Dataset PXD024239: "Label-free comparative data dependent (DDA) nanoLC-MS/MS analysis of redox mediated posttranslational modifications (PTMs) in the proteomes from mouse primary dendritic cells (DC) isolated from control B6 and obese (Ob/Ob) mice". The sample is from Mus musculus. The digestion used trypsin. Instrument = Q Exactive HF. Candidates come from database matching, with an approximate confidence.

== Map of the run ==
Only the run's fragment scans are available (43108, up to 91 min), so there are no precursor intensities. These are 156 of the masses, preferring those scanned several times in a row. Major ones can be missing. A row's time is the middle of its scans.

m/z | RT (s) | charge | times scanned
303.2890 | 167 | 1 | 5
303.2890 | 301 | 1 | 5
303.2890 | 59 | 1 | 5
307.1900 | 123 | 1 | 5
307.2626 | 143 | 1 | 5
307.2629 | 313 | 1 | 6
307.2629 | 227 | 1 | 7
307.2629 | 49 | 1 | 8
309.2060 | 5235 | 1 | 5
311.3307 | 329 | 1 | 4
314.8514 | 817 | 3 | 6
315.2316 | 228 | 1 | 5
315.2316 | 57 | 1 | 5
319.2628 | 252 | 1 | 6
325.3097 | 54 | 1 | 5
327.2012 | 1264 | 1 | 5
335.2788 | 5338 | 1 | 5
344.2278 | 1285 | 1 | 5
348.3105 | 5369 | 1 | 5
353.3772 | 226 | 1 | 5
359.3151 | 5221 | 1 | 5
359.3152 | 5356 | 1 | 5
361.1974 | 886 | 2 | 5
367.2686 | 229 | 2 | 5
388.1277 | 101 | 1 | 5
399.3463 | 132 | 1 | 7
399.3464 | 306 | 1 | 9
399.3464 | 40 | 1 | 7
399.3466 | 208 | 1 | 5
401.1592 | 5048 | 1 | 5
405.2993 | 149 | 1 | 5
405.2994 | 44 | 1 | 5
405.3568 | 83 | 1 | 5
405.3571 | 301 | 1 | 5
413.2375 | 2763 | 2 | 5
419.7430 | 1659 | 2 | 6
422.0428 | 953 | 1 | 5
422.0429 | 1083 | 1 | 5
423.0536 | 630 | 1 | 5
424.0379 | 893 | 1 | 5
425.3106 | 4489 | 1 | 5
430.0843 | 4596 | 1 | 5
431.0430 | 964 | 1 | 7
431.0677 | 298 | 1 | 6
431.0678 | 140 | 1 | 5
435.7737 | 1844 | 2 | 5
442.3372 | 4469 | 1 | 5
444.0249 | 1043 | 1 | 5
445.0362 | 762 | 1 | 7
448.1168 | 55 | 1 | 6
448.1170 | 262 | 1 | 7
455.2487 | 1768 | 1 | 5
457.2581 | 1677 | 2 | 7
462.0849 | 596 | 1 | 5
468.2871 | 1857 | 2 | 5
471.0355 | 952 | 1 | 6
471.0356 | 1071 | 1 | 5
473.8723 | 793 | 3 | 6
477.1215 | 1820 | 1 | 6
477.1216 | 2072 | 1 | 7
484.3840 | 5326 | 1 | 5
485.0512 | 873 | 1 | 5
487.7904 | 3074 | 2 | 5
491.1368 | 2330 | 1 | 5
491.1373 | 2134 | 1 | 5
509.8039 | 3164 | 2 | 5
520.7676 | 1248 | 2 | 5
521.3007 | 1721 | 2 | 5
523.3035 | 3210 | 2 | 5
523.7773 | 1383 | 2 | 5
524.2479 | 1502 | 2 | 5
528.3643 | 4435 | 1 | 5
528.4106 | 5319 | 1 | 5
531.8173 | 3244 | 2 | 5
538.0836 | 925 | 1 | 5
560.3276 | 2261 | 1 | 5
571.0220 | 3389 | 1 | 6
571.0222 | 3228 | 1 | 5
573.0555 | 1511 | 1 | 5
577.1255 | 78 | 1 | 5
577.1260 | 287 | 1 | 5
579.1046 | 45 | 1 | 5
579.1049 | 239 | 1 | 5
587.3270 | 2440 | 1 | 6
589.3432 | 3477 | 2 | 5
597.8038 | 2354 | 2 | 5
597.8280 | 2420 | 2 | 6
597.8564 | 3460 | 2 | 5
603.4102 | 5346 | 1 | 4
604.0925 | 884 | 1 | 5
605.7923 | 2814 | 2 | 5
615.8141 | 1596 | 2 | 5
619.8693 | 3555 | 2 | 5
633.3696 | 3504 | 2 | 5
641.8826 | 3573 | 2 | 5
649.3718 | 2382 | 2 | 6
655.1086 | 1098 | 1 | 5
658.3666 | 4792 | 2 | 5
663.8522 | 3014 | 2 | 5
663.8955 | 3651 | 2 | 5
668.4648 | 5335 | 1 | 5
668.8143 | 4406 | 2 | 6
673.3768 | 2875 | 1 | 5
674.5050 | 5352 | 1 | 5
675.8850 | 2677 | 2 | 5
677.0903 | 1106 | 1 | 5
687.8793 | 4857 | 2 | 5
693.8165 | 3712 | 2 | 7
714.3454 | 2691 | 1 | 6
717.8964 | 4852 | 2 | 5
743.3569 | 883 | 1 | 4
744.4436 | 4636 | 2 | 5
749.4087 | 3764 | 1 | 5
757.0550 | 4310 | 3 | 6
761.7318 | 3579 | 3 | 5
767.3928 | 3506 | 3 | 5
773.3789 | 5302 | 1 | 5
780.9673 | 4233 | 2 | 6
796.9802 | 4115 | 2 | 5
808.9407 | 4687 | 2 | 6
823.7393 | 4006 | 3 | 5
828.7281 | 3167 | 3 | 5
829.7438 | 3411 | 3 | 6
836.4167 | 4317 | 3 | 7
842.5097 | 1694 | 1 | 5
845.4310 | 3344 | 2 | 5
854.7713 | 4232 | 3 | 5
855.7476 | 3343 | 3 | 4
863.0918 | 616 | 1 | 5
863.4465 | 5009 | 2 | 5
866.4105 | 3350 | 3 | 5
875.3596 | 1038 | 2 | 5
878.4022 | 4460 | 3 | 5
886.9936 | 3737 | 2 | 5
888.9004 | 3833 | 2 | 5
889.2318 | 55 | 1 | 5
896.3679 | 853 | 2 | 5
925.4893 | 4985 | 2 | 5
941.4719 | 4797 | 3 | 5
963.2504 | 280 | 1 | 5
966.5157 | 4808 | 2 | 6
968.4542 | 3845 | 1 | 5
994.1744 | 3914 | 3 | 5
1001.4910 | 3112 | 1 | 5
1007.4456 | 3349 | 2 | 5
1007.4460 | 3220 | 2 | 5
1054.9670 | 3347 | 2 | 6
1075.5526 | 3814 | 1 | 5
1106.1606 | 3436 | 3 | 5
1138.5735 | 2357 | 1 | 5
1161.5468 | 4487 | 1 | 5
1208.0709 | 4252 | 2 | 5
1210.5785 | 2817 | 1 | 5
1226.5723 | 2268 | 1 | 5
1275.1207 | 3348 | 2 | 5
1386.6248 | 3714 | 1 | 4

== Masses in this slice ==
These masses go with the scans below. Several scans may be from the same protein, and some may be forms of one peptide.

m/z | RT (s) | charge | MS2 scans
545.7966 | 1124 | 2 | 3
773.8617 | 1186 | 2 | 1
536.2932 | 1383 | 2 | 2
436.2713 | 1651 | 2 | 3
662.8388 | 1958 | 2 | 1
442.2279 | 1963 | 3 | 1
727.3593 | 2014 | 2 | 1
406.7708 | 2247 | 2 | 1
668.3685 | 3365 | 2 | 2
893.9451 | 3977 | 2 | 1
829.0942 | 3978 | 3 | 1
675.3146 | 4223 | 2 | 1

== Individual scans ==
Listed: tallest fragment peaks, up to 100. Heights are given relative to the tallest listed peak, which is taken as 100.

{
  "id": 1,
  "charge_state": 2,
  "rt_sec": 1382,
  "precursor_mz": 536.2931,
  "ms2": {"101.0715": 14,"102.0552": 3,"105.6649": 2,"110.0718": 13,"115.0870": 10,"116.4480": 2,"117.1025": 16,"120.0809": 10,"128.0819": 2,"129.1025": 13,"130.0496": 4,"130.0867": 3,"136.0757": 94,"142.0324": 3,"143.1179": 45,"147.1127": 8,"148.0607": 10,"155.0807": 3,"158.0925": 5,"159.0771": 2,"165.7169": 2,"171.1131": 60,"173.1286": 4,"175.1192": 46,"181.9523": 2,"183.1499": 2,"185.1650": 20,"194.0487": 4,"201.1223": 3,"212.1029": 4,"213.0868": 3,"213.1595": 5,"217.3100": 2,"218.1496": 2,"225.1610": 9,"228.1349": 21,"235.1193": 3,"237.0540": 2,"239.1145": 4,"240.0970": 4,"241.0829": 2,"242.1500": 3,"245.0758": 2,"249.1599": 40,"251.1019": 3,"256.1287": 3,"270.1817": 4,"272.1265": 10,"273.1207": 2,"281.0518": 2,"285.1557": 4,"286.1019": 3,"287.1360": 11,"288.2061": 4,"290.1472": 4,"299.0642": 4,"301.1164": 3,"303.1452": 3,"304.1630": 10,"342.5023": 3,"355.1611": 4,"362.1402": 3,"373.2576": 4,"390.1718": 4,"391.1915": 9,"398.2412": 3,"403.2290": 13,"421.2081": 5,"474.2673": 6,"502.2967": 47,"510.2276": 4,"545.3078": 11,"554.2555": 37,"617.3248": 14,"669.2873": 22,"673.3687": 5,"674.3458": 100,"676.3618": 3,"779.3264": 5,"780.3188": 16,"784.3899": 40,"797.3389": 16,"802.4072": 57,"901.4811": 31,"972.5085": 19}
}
Peptide: VAVQGDVVRE
Assignment confidence: almost certain
What each peak is:
101.07	Q immonium
102.06	E immonium
130.05	y1-18
143.12	a2
148.06	y1
171.11	b2
228.13	internal VQ
270.18	b3
272.13	internal GDV
285.16	internal VQG
287.14	y2-17
301.12	internal QGD
304.16	y2
398.24	b4
403.23	y3
502.30	y4
617.32	y5
674.35	y6
784.39	y7-18
802.41	y7
901.48	y8
972.51	y9

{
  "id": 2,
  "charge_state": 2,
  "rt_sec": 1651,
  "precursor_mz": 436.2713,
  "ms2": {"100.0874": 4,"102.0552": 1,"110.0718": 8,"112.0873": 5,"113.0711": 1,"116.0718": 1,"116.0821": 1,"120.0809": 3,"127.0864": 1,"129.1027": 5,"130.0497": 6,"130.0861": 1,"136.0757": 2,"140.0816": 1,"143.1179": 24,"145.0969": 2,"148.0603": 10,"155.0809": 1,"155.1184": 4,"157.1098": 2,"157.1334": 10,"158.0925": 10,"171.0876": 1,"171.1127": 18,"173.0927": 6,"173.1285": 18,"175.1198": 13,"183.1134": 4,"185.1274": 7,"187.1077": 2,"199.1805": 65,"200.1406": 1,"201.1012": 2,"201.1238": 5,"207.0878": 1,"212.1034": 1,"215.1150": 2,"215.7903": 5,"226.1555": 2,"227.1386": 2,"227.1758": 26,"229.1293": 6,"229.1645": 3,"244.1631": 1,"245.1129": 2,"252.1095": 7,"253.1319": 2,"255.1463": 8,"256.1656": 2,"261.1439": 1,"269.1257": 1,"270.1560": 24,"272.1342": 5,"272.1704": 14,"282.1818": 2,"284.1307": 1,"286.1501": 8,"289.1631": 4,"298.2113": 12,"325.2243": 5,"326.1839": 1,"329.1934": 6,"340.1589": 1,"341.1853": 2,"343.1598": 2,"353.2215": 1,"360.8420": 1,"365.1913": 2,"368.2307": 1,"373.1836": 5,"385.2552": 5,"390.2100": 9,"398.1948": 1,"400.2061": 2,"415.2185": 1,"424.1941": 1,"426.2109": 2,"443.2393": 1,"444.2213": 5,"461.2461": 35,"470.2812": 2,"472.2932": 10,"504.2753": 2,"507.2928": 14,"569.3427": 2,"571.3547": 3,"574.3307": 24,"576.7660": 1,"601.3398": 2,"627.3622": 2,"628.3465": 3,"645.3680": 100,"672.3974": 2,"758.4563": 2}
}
Peptide: LIAIATGGR
Assignment confidence: almost certain
What each peak is:
112.09	R-17 immonium
145.10	internal AT-28
155.08	internal AT-18
157.11	y1-18
157.13	internal IA-28
158.09	y1-17
173.09	internal AT
175.12	y1
185.13	internal IA
199.18	a2
215.12	y2-17
227.18	b2
256.17	internal AIA
272.13	y3-17
289.16	y3
298.21	b3
373.18	y4-17
390.21	y4
443.24	y5-18
444.22	y5-17
461.25	y5
574.33	y6
627.36	y7-18
628.35	y7-17
645.37	y7
758.46	y8

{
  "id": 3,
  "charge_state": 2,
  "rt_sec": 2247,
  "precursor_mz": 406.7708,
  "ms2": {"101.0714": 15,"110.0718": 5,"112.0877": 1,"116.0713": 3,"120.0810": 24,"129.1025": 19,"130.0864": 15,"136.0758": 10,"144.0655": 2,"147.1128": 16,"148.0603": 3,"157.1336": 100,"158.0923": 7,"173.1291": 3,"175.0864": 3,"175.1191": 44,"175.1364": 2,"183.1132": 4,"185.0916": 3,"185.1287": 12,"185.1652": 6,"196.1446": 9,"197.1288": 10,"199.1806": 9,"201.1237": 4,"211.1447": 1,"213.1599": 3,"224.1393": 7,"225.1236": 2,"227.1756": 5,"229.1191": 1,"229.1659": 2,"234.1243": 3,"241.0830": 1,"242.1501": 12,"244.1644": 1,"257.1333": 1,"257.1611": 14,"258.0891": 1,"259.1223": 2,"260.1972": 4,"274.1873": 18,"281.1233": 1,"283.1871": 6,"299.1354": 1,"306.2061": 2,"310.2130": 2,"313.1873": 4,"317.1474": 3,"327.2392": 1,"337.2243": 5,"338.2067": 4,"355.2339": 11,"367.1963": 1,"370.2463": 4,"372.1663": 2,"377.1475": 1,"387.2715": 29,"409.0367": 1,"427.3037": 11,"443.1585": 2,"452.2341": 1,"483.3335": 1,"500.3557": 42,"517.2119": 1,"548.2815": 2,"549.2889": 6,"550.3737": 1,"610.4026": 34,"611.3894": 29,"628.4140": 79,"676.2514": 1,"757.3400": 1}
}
Peptide: AIQLIVR
Assignment confidence: almost certain
What each peak is:
101.07	Q immonium
112.09	R-17 immonium
157.13	a2
158.09	y1-17
175.12	y1
185.13	b2
185.17	internal IV-28
199.18	internal LI-28
213.16	internal IV
227.18	internal LI
242.15	internal IQ
257.16	y2-17
274.19	y2
313.19	b3
355.23	internal IQL
370.25	y3-17
387.27	y3
483.33	y4-17
500.36	y4
611.39	y5-17
628.41	y5

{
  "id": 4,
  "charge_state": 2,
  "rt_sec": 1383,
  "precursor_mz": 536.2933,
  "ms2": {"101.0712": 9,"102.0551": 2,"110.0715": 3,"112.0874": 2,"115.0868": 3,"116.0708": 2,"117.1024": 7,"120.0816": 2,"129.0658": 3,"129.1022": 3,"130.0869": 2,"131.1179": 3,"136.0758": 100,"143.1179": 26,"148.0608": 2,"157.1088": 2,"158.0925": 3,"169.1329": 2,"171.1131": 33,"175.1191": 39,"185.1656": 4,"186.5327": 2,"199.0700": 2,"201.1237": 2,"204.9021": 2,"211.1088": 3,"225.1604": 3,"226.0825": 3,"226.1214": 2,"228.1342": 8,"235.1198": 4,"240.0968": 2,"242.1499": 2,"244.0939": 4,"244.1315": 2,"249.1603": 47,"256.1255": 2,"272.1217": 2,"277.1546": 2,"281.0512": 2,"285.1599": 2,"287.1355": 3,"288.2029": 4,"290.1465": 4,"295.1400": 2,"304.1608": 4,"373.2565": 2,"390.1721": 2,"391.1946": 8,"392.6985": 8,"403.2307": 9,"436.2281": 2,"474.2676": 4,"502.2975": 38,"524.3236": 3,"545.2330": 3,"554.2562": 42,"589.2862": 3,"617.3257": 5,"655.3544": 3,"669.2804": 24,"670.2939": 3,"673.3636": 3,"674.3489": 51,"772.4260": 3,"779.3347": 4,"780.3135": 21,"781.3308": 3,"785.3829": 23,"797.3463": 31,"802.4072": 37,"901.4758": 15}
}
Same precursor as scan 1 and at about the same time. Recurring here: scan 1's y1, y2, y3, y4, y5, y6, y7 and y8.
Peptide: VAVQGDVVRE
Assignment confidence: almost certain
What each peak is:
101.07	Q immonium
102.06	E immonium
112.09	R-17 immonium
143.12	a2
148.06	y1
171.11	b2
287.14	y2-17
304.16	y2
392.70	y7-18^2+
403.23	y3
502.30	y4
617.33	y5
674.35	y6
785.38	y7-17
802.41	y7
901.48	y8

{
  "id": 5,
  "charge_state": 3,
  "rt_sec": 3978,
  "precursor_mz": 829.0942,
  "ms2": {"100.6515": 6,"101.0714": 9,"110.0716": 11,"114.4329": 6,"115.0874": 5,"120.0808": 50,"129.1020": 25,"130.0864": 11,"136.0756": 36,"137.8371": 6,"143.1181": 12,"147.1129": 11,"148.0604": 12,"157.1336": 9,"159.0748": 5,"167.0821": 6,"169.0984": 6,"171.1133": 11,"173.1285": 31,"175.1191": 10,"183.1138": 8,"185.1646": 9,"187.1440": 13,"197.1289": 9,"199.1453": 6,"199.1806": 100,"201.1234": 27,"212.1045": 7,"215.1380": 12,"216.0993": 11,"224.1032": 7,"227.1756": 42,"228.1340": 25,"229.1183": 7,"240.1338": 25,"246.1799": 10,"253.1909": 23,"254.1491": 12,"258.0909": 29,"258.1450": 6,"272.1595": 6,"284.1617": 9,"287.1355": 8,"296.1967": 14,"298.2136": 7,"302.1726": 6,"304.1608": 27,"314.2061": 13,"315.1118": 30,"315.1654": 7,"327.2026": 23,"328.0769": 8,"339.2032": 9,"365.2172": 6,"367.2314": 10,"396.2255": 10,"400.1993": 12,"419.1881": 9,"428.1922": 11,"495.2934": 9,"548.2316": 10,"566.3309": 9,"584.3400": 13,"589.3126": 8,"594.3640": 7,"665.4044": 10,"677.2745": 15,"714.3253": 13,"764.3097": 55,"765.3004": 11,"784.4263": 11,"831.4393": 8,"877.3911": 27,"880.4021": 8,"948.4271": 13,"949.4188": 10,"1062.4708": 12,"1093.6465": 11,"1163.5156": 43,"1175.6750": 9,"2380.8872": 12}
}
Peptide: VASVQVVVIPC(cam)GITNALSEEDRE
Assignment confidence: almost certain
What each peak is:
101.07	Q immonium
143.12	a2
148.06	y1
171.11	b2
240.13	b3-18
254.15	internal GIT-18
258.15	b3
272.16	internal GIT
287.14	y2-17
298.21	internal VVV
304.16	y2
315.11	internal PC(cam)G
315.17	internal SVQ
327.20	internal VQV
339.20	b4-18
419.19	y3
548.23	y4
566.33	b6-18
584.34	b6
665.40	b7-18
677.27	y5
764.31	y6
877.39	y7
948.43	y8
1062.47	y9
1163.52	y10

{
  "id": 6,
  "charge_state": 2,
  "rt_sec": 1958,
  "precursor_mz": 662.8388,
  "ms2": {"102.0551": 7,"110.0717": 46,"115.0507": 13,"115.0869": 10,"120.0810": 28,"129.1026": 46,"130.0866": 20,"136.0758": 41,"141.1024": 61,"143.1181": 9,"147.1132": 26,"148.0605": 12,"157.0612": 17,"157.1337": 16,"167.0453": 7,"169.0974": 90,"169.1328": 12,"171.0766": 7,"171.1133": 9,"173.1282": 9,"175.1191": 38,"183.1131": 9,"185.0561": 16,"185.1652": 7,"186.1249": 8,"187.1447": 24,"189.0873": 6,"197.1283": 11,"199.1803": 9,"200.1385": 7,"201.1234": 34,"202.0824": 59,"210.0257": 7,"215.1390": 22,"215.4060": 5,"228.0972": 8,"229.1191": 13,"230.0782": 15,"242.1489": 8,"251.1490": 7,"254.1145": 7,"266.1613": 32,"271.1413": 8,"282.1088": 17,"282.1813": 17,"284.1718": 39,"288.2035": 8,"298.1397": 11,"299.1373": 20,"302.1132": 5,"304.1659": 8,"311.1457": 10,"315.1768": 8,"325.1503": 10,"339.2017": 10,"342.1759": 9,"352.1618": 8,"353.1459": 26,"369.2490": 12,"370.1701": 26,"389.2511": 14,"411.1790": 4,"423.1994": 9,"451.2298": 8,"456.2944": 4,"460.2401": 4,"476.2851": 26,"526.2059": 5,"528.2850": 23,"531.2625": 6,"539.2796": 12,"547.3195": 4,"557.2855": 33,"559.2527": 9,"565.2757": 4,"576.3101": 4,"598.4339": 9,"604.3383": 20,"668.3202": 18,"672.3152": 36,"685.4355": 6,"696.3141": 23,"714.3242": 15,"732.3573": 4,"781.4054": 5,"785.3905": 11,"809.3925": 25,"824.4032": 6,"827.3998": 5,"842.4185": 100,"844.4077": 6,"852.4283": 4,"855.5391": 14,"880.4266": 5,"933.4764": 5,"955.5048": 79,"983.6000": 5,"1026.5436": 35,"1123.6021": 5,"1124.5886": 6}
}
Peptide: SNPALGIDC(cam)LHK
Assignment confidence: almost certain
What each peak is:
110.07	H immonium
129.10	y1-18
130.09	y1-17
147.11	y1
185.06	b2-17
202.08	b2
242.15	internal ALG
266.16	y2-18
271.14	a3
282.11	b3-17
282.18	internal PAL
284.17	y2
299.14	b3
339.20	internal PALG
342.18	a4
352.16	b4-18
353.15	b4-17
370.17	b4
411.18	internal C(cam)LH
526.21	internal DC(cam)LH
539.28	y4-18
557.29	y4
672.32	y5
785.39	y6
824.40	y7-18
842.42	y7
955.50	y8
1026.54	y9
1123.60	y10

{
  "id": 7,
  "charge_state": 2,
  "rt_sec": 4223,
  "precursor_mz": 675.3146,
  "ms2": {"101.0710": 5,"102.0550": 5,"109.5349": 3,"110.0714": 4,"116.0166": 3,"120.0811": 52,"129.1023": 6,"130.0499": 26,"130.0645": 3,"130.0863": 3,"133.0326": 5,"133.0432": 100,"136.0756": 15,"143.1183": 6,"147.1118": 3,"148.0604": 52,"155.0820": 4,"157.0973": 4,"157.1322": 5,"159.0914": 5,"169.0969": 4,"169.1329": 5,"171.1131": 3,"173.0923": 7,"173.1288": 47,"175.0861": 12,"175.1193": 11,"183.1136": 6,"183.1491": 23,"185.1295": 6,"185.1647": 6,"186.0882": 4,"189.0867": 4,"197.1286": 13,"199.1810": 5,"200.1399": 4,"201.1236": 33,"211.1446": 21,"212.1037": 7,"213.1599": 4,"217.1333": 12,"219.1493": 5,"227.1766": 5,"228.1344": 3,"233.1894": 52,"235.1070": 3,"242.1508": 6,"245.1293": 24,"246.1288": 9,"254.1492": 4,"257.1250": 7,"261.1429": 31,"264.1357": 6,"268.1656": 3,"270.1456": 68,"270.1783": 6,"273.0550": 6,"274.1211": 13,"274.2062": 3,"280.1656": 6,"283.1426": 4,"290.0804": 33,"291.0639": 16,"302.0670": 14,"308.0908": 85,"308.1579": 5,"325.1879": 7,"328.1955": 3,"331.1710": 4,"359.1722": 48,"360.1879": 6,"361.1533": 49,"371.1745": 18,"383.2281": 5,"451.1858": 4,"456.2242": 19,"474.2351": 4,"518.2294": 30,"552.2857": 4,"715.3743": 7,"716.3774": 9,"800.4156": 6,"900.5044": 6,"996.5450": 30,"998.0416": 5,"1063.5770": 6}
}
Peptide: SLC(cam)IPFNPLC(cam)E
Assignment confidence: almost certain
What each peak is:
102.06	E immonium
120.08	F immonium
130.05	y1-18
133.04	C(cam) immonium
148.06	y1
173.13	a2
183.11	b2-18
201.12	b2
290.08	y2-18
308.09	y2
325.19	internal NPL
359.17	internal PFN
361.15	b3
371.17	internal C(cam)IP
456.22	b4-18
474.24	b4
518.23	y4

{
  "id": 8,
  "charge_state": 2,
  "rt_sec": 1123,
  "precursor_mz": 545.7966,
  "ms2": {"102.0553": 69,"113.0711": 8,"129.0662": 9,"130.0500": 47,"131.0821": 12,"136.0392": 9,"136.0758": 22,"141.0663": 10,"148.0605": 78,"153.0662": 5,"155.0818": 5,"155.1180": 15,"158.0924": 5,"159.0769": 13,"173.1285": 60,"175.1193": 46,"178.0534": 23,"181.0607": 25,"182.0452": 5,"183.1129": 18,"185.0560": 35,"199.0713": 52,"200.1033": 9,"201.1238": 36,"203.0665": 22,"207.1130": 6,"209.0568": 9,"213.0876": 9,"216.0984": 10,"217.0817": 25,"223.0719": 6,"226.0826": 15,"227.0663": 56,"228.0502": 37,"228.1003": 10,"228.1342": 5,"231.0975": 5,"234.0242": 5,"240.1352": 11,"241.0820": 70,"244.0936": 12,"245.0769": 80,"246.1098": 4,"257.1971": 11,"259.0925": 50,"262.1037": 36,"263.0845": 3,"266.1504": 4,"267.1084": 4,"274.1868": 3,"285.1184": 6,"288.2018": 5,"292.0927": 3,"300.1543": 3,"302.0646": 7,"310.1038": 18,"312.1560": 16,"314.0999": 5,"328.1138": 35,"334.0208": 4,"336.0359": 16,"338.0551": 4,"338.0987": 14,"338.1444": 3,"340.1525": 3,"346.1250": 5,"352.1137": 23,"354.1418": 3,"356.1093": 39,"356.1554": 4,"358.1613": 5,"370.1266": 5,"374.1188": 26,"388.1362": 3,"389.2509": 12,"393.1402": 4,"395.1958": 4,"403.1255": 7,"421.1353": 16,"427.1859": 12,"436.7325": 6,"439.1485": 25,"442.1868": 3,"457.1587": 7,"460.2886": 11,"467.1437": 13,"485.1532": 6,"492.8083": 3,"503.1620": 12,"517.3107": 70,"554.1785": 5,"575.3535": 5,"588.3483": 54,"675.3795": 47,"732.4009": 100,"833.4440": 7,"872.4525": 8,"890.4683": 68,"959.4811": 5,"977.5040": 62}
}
Peptide: LSGTGSAGATIR
Assignment confidence: almost certain
What each peak is:
158.09	y1-17
173.13	a2
175.12	y1
183.11	b2-18
200.10	internal AGA
201.12	b2
216.10	internal GTG
228.10	internal SGT-18
240.14	b3-18
246.11	internal SGT
288.20	y2
389.25	y3
436.73	y10-18^2+
460.29	y4
517.31	y5
588.35	y6
675.38	y7
732.40	y8
833.44	y9
872.45	y10-18
890.47	y10
977.50	y11

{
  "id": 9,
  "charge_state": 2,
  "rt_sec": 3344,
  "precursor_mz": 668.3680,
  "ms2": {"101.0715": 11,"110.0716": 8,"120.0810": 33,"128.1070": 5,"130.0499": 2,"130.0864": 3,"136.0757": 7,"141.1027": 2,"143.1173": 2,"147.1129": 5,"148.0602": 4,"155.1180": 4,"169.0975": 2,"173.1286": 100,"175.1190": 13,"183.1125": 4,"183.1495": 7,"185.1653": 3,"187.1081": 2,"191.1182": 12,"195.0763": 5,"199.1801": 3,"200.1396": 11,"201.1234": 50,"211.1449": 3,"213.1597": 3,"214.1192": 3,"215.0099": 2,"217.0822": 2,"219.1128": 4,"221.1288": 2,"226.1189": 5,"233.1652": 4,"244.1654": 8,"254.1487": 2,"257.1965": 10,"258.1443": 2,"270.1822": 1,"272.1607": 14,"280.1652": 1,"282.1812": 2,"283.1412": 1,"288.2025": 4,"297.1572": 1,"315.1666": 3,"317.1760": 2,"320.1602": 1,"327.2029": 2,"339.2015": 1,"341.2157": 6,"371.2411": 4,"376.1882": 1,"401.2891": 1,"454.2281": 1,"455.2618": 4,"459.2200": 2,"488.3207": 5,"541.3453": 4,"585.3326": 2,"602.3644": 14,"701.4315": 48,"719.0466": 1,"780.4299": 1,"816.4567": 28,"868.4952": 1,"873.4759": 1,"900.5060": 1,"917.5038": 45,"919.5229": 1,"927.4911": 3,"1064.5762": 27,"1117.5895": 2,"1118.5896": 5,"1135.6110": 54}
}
Peptide: TVAFTDVNSILR
Assignment confidence: almost certain
What each peak is:
120.08	F immonium
173.13	a2
175.12	y1
183.11	b2-18
191.12	internal AF-28
201.12	b2
214.12	internal VN
217.08	internal TD
219.11	internal AF
244.17	a3
254.15	b3-18
272.16	b3
288.20	y2
297.16	internal NSI-18
315.17	internal NSI
320.16	internal AFT
401.29	y3
488.32	y4
585.33	y5-17
602.36	y5
701.43	y6
816.46	y7
917.50	y8
1064.58	y9
1117.59	y10-18
1118.59	y10-17
1135.61	y10

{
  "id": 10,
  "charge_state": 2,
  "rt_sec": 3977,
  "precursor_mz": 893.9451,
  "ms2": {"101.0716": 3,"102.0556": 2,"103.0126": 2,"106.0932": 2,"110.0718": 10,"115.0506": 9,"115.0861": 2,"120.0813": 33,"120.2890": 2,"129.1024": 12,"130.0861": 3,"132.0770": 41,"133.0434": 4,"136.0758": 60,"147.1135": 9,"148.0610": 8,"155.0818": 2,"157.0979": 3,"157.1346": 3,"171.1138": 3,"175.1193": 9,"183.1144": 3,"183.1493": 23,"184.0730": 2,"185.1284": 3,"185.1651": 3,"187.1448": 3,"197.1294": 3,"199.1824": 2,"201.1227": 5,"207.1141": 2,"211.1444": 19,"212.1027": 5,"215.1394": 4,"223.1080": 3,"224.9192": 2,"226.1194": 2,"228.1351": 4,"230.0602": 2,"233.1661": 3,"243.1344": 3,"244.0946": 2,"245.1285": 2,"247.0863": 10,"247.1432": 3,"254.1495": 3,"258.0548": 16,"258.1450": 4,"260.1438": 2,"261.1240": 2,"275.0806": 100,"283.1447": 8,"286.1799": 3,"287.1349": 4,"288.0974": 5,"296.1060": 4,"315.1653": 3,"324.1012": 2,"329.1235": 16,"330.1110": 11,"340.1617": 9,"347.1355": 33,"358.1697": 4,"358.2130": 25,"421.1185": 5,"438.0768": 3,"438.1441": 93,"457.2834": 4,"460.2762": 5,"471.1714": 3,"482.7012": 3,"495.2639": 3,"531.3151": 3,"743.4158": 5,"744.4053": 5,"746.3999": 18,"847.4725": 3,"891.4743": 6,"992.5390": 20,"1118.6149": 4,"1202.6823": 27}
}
Peptide: NC(cam)YFPIFVSQAALEK
Assignment confidence: almost certain
What each peak is:
101.07	Q immonium
102.06	E immonium
120.08	F immonium
129.10	y1-18
130.09	y1-17
133.04	C(cam) immonium
136.08	Y immonium
147.11	y1
157.13	internal AL-28
183.15	internal PI-28
185.13	internal AL
211.14	internal PI
215.14	internal LE-28
243.13	internal LE
245.13	internal FP
247.09	a2
247.14	internal FV
258.05	b2-17
258.15	y2-18
275.08	b2
287.13	internal SQA
296.11	internal C(cam)Y-28
315.17	internal VSQ
324.10	internal C(cam)Y
358.17	internal SQAA
358.21	internal FPI
421.12	b3-17
438.14	b3
457.28	internal PIFV
460.28	y4
471.17	internal C(cam)YF
531.32	y5
746.40	y7
992.54	y9
1202.68	y11

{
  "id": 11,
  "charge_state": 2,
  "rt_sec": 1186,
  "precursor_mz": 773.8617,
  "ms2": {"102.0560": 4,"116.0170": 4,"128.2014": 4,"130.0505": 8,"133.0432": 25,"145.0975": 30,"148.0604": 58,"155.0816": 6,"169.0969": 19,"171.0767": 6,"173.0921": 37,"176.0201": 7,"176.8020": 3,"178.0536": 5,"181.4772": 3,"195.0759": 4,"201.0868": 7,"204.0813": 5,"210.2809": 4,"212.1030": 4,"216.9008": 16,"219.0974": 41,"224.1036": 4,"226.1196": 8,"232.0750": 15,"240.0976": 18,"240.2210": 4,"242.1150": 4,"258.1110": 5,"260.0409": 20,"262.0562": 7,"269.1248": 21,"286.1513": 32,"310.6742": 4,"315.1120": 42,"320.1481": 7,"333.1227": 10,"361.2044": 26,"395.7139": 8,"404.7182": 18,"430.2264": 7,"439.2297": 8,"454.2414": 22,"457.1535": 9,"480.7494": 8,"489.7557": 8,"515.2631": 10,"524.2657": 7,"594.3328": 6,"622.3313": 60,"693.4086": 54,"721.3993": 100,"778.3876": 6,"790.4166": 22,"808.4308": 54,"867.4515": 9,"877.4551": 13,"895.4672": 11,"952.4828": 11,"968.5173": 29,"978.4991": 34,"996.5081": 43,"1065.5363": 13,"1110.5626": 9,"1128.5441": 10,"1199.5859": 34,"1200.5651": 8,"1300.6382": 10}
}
Peptide: ERPAPAVSSTC(cam)ATAE
Assignment confidence: almost certain
What each peak is:
102.06	a1
130.05	y1-18
133.04	C(cam) immonium
145.10	internal AT-28
148.06	y1
155.08	internal AT-18
169.10	internal PA
173.09	internal AT
201.09	y2-18
204.08	internal C(cam)A-28
219.10	y2
232.08	internal C(cam)A
269.12	b2-17
286.15	b2
315.11	internal TC(cam)A-18
320.15	y3
333.12	internal TC(cam)A
361.20	b7^2+
395.71	b8-18^2+
404.72	b8^2+
439.23	b9-18^2+
454.24	b4
489.76	b10-18^2+
594.33	a6
622.33	b6
693.41	a7
721.40	b7
790.42	b8-18
808.43	b8
877.46	b9-18
895.47	b9
968.52	a10
978.50	b10-18
996.51	b10

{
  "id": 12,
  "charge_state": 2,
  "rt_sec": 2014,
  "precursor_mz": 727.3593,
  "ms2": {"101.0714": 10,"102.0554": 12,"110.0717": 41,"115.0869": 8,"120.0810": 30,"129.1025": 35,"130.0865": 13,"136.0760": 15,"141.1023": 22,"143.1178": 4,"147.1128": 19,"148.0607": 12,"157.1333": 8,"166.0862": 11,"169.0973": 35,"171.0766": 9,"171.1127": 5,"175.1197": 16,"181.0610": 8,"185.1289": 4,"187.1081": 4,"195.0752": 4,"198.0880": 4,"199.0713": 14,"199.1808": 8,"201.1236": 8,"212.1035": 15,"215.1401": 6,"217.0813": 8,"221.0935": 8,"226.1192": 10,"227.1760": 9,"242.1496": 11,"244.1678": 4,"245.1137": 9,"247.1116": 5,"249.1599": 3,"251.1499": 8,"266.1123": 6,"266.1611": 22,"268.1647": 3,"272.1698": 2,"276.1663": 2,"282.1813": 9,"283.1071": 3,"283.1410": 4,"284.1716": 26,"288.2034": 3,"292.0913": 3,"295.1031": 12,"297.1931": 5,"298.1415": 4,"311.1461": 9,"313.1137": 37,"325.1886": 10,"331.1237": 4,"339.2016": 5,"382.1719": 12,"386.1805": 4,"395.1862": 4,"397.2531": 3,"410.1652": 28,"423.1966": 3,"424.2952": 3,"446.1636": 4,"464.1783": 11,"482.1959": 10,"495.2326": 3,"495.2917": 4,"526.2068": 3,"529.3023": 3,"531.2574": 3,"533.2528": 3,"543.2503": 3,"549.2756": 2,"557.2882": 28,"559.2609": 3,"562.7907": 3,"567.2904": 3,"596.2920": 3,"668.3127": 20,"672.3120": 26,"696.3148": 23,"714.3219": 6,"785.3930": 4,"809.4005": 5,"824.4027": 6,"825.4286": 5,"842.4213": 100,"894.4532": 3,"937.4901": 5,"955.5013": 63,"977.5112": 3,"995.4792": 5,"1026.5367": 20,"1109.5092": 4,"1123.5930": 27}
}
Relative to scan 6, this peptide measures about 129.04 Da heavier. Shared peaks include scan 6's y2, y4, y5, y6, y7, y8, y9 and y10. Moved by the same mass: that scan's b2 to 331.12 (b3 here).
Peptide: ESNPALGIDC(cam)LHK
Assignment confidence: almost certain
What each peak is:
102.06	a1
110.07	H immonium
129.10	y1-18
130.09	y1-17
141.10	internal PA-28
143.12	internal LG-28
147.11	y1
157.13	internal AL-28
169.10	internal PA
171.11	internal LG
185.13	internal AL
199.07	b2-18
212.10	internal NP
217.08	b2
242.15	internal ALG
251.15	internal LH
266.16	y2-18
282.18	internal PAL
283.14	internal NPA
284.17	y2
313.11	b3-18
331.12	b3
339.20	internal PALG
397.25	y3
410.17	b4-18
526.21	internal DC(cam)LH
557.29	y4
672.31	y5
785.39	y6
824.40	y7-18
842.42	y7
937.49	y8-18
955.50	y8
1026.54	y9
1123.59	y10

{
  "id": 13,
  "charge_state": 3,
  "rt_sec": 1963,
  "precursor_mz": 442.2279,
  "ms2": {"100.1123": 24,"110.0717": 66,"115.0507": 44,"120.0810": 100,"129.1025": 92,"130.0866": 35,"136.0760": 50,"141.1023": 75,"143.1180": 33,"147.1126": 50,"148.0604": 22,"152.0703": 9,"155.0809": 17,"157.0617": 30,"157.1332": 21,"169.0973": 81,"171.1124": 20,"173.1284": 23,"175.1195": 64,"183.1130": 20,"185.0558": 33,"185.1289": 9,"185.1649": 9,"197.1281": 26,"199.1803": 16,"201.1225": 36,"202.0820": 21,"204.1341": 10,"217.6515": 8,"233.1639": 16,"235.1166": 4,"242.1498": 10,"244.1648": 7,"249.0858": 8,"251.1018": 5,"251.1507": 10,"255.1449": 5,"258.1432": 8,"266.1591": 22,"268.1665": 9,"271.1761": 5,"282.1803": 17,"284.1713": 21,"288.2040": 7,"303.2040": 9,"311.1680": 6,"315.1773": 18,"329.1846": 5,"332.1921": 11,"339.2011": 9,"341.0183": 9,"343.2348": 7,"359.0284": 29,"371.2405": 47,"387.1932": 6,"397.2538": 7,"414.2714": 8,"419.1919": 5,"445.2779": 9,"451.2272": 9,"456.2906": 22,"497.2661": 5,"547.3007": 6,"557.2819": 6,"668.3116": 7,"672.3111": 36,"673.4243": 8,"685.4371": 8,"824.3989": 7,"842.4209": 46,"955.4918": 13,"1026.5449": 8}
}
The same neutral mass as scan 6, at another charge and at about the same time. Recurring here: scan 6's b2, y1, y2, y4, y5, y7, y8 and y9.
Peptide: SNPALGIDC(cam)LHK
Assignment confidence: almost certain
What each peak is:
110.07	H immonium
129.10	y1-18
130.09	y1-17
147.11	y1
185.06	b2-17
202.08	b2
242.15	internal ALG
266.16	y2-18
282.18	internal PAL
284.17	y2
339.20	internal PALG
397.25	y3
557.28	y4
672.31	y5
824.40	y7-18
842.42	y7
955.49	y8
1026.54	y9

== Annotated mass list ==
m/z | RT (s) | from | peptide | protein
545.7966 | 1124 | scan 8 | LSGTGSAGATIR | Pgm1
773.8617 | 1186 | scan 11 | ERPAPAVSSTC(cam)ATAE | Eprs1
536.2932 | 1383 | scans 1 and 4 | VAVQGDVVRE | Eprs1
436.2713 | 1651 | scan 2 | LIAIATGGR | Cct5
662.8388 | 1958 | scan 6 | SNPALGIDC(cam)LHK | Cct5
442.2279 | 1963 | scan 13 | SNPALGIDC(cam)LHK | Cct5
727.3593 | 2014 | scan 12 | ESNPALGIDC(cam)LHK | Cct5
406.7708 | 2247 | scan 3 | AIQLIVR | Pgm1
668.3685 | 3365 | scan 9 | TVAFTDVNSILR | Eprs1
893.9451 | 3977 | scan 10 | NC(cam)YFPIFVSQAALEK | Eprs1
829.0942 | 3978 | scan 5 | VASVQVVVIPC(cam)GITNALSEEDRE | Eprs1
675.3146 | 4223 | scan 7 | SLC(cam)IPFNPLC(cam)E | Eprs1

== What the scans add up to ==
- Scans 1, 4, 5, 7, 9, 10 and 11: 6 peptides of Bifunctional glutamate/proline--tRNA ligase (Eprs1, Q8CGC7). These scans cover residues 45-56, 734-748, 757-766, 1075-1089, 1299-1321 and 1478-1488 of its 1512 residues.
- Scans 2, 6, 12 and 13: 3 peptides of T-complex protein 1 subunit epsilon (Cct5, P80316). These scans cover residues 332-340 and 484-496 of its 541 residues.
- Scans 3 and 8: 2 peptides of Phosphoglucomutase-1 (Pgm1, Q9D0F9). These scans cover residues 70-76 and 504-515 of its 562 residues.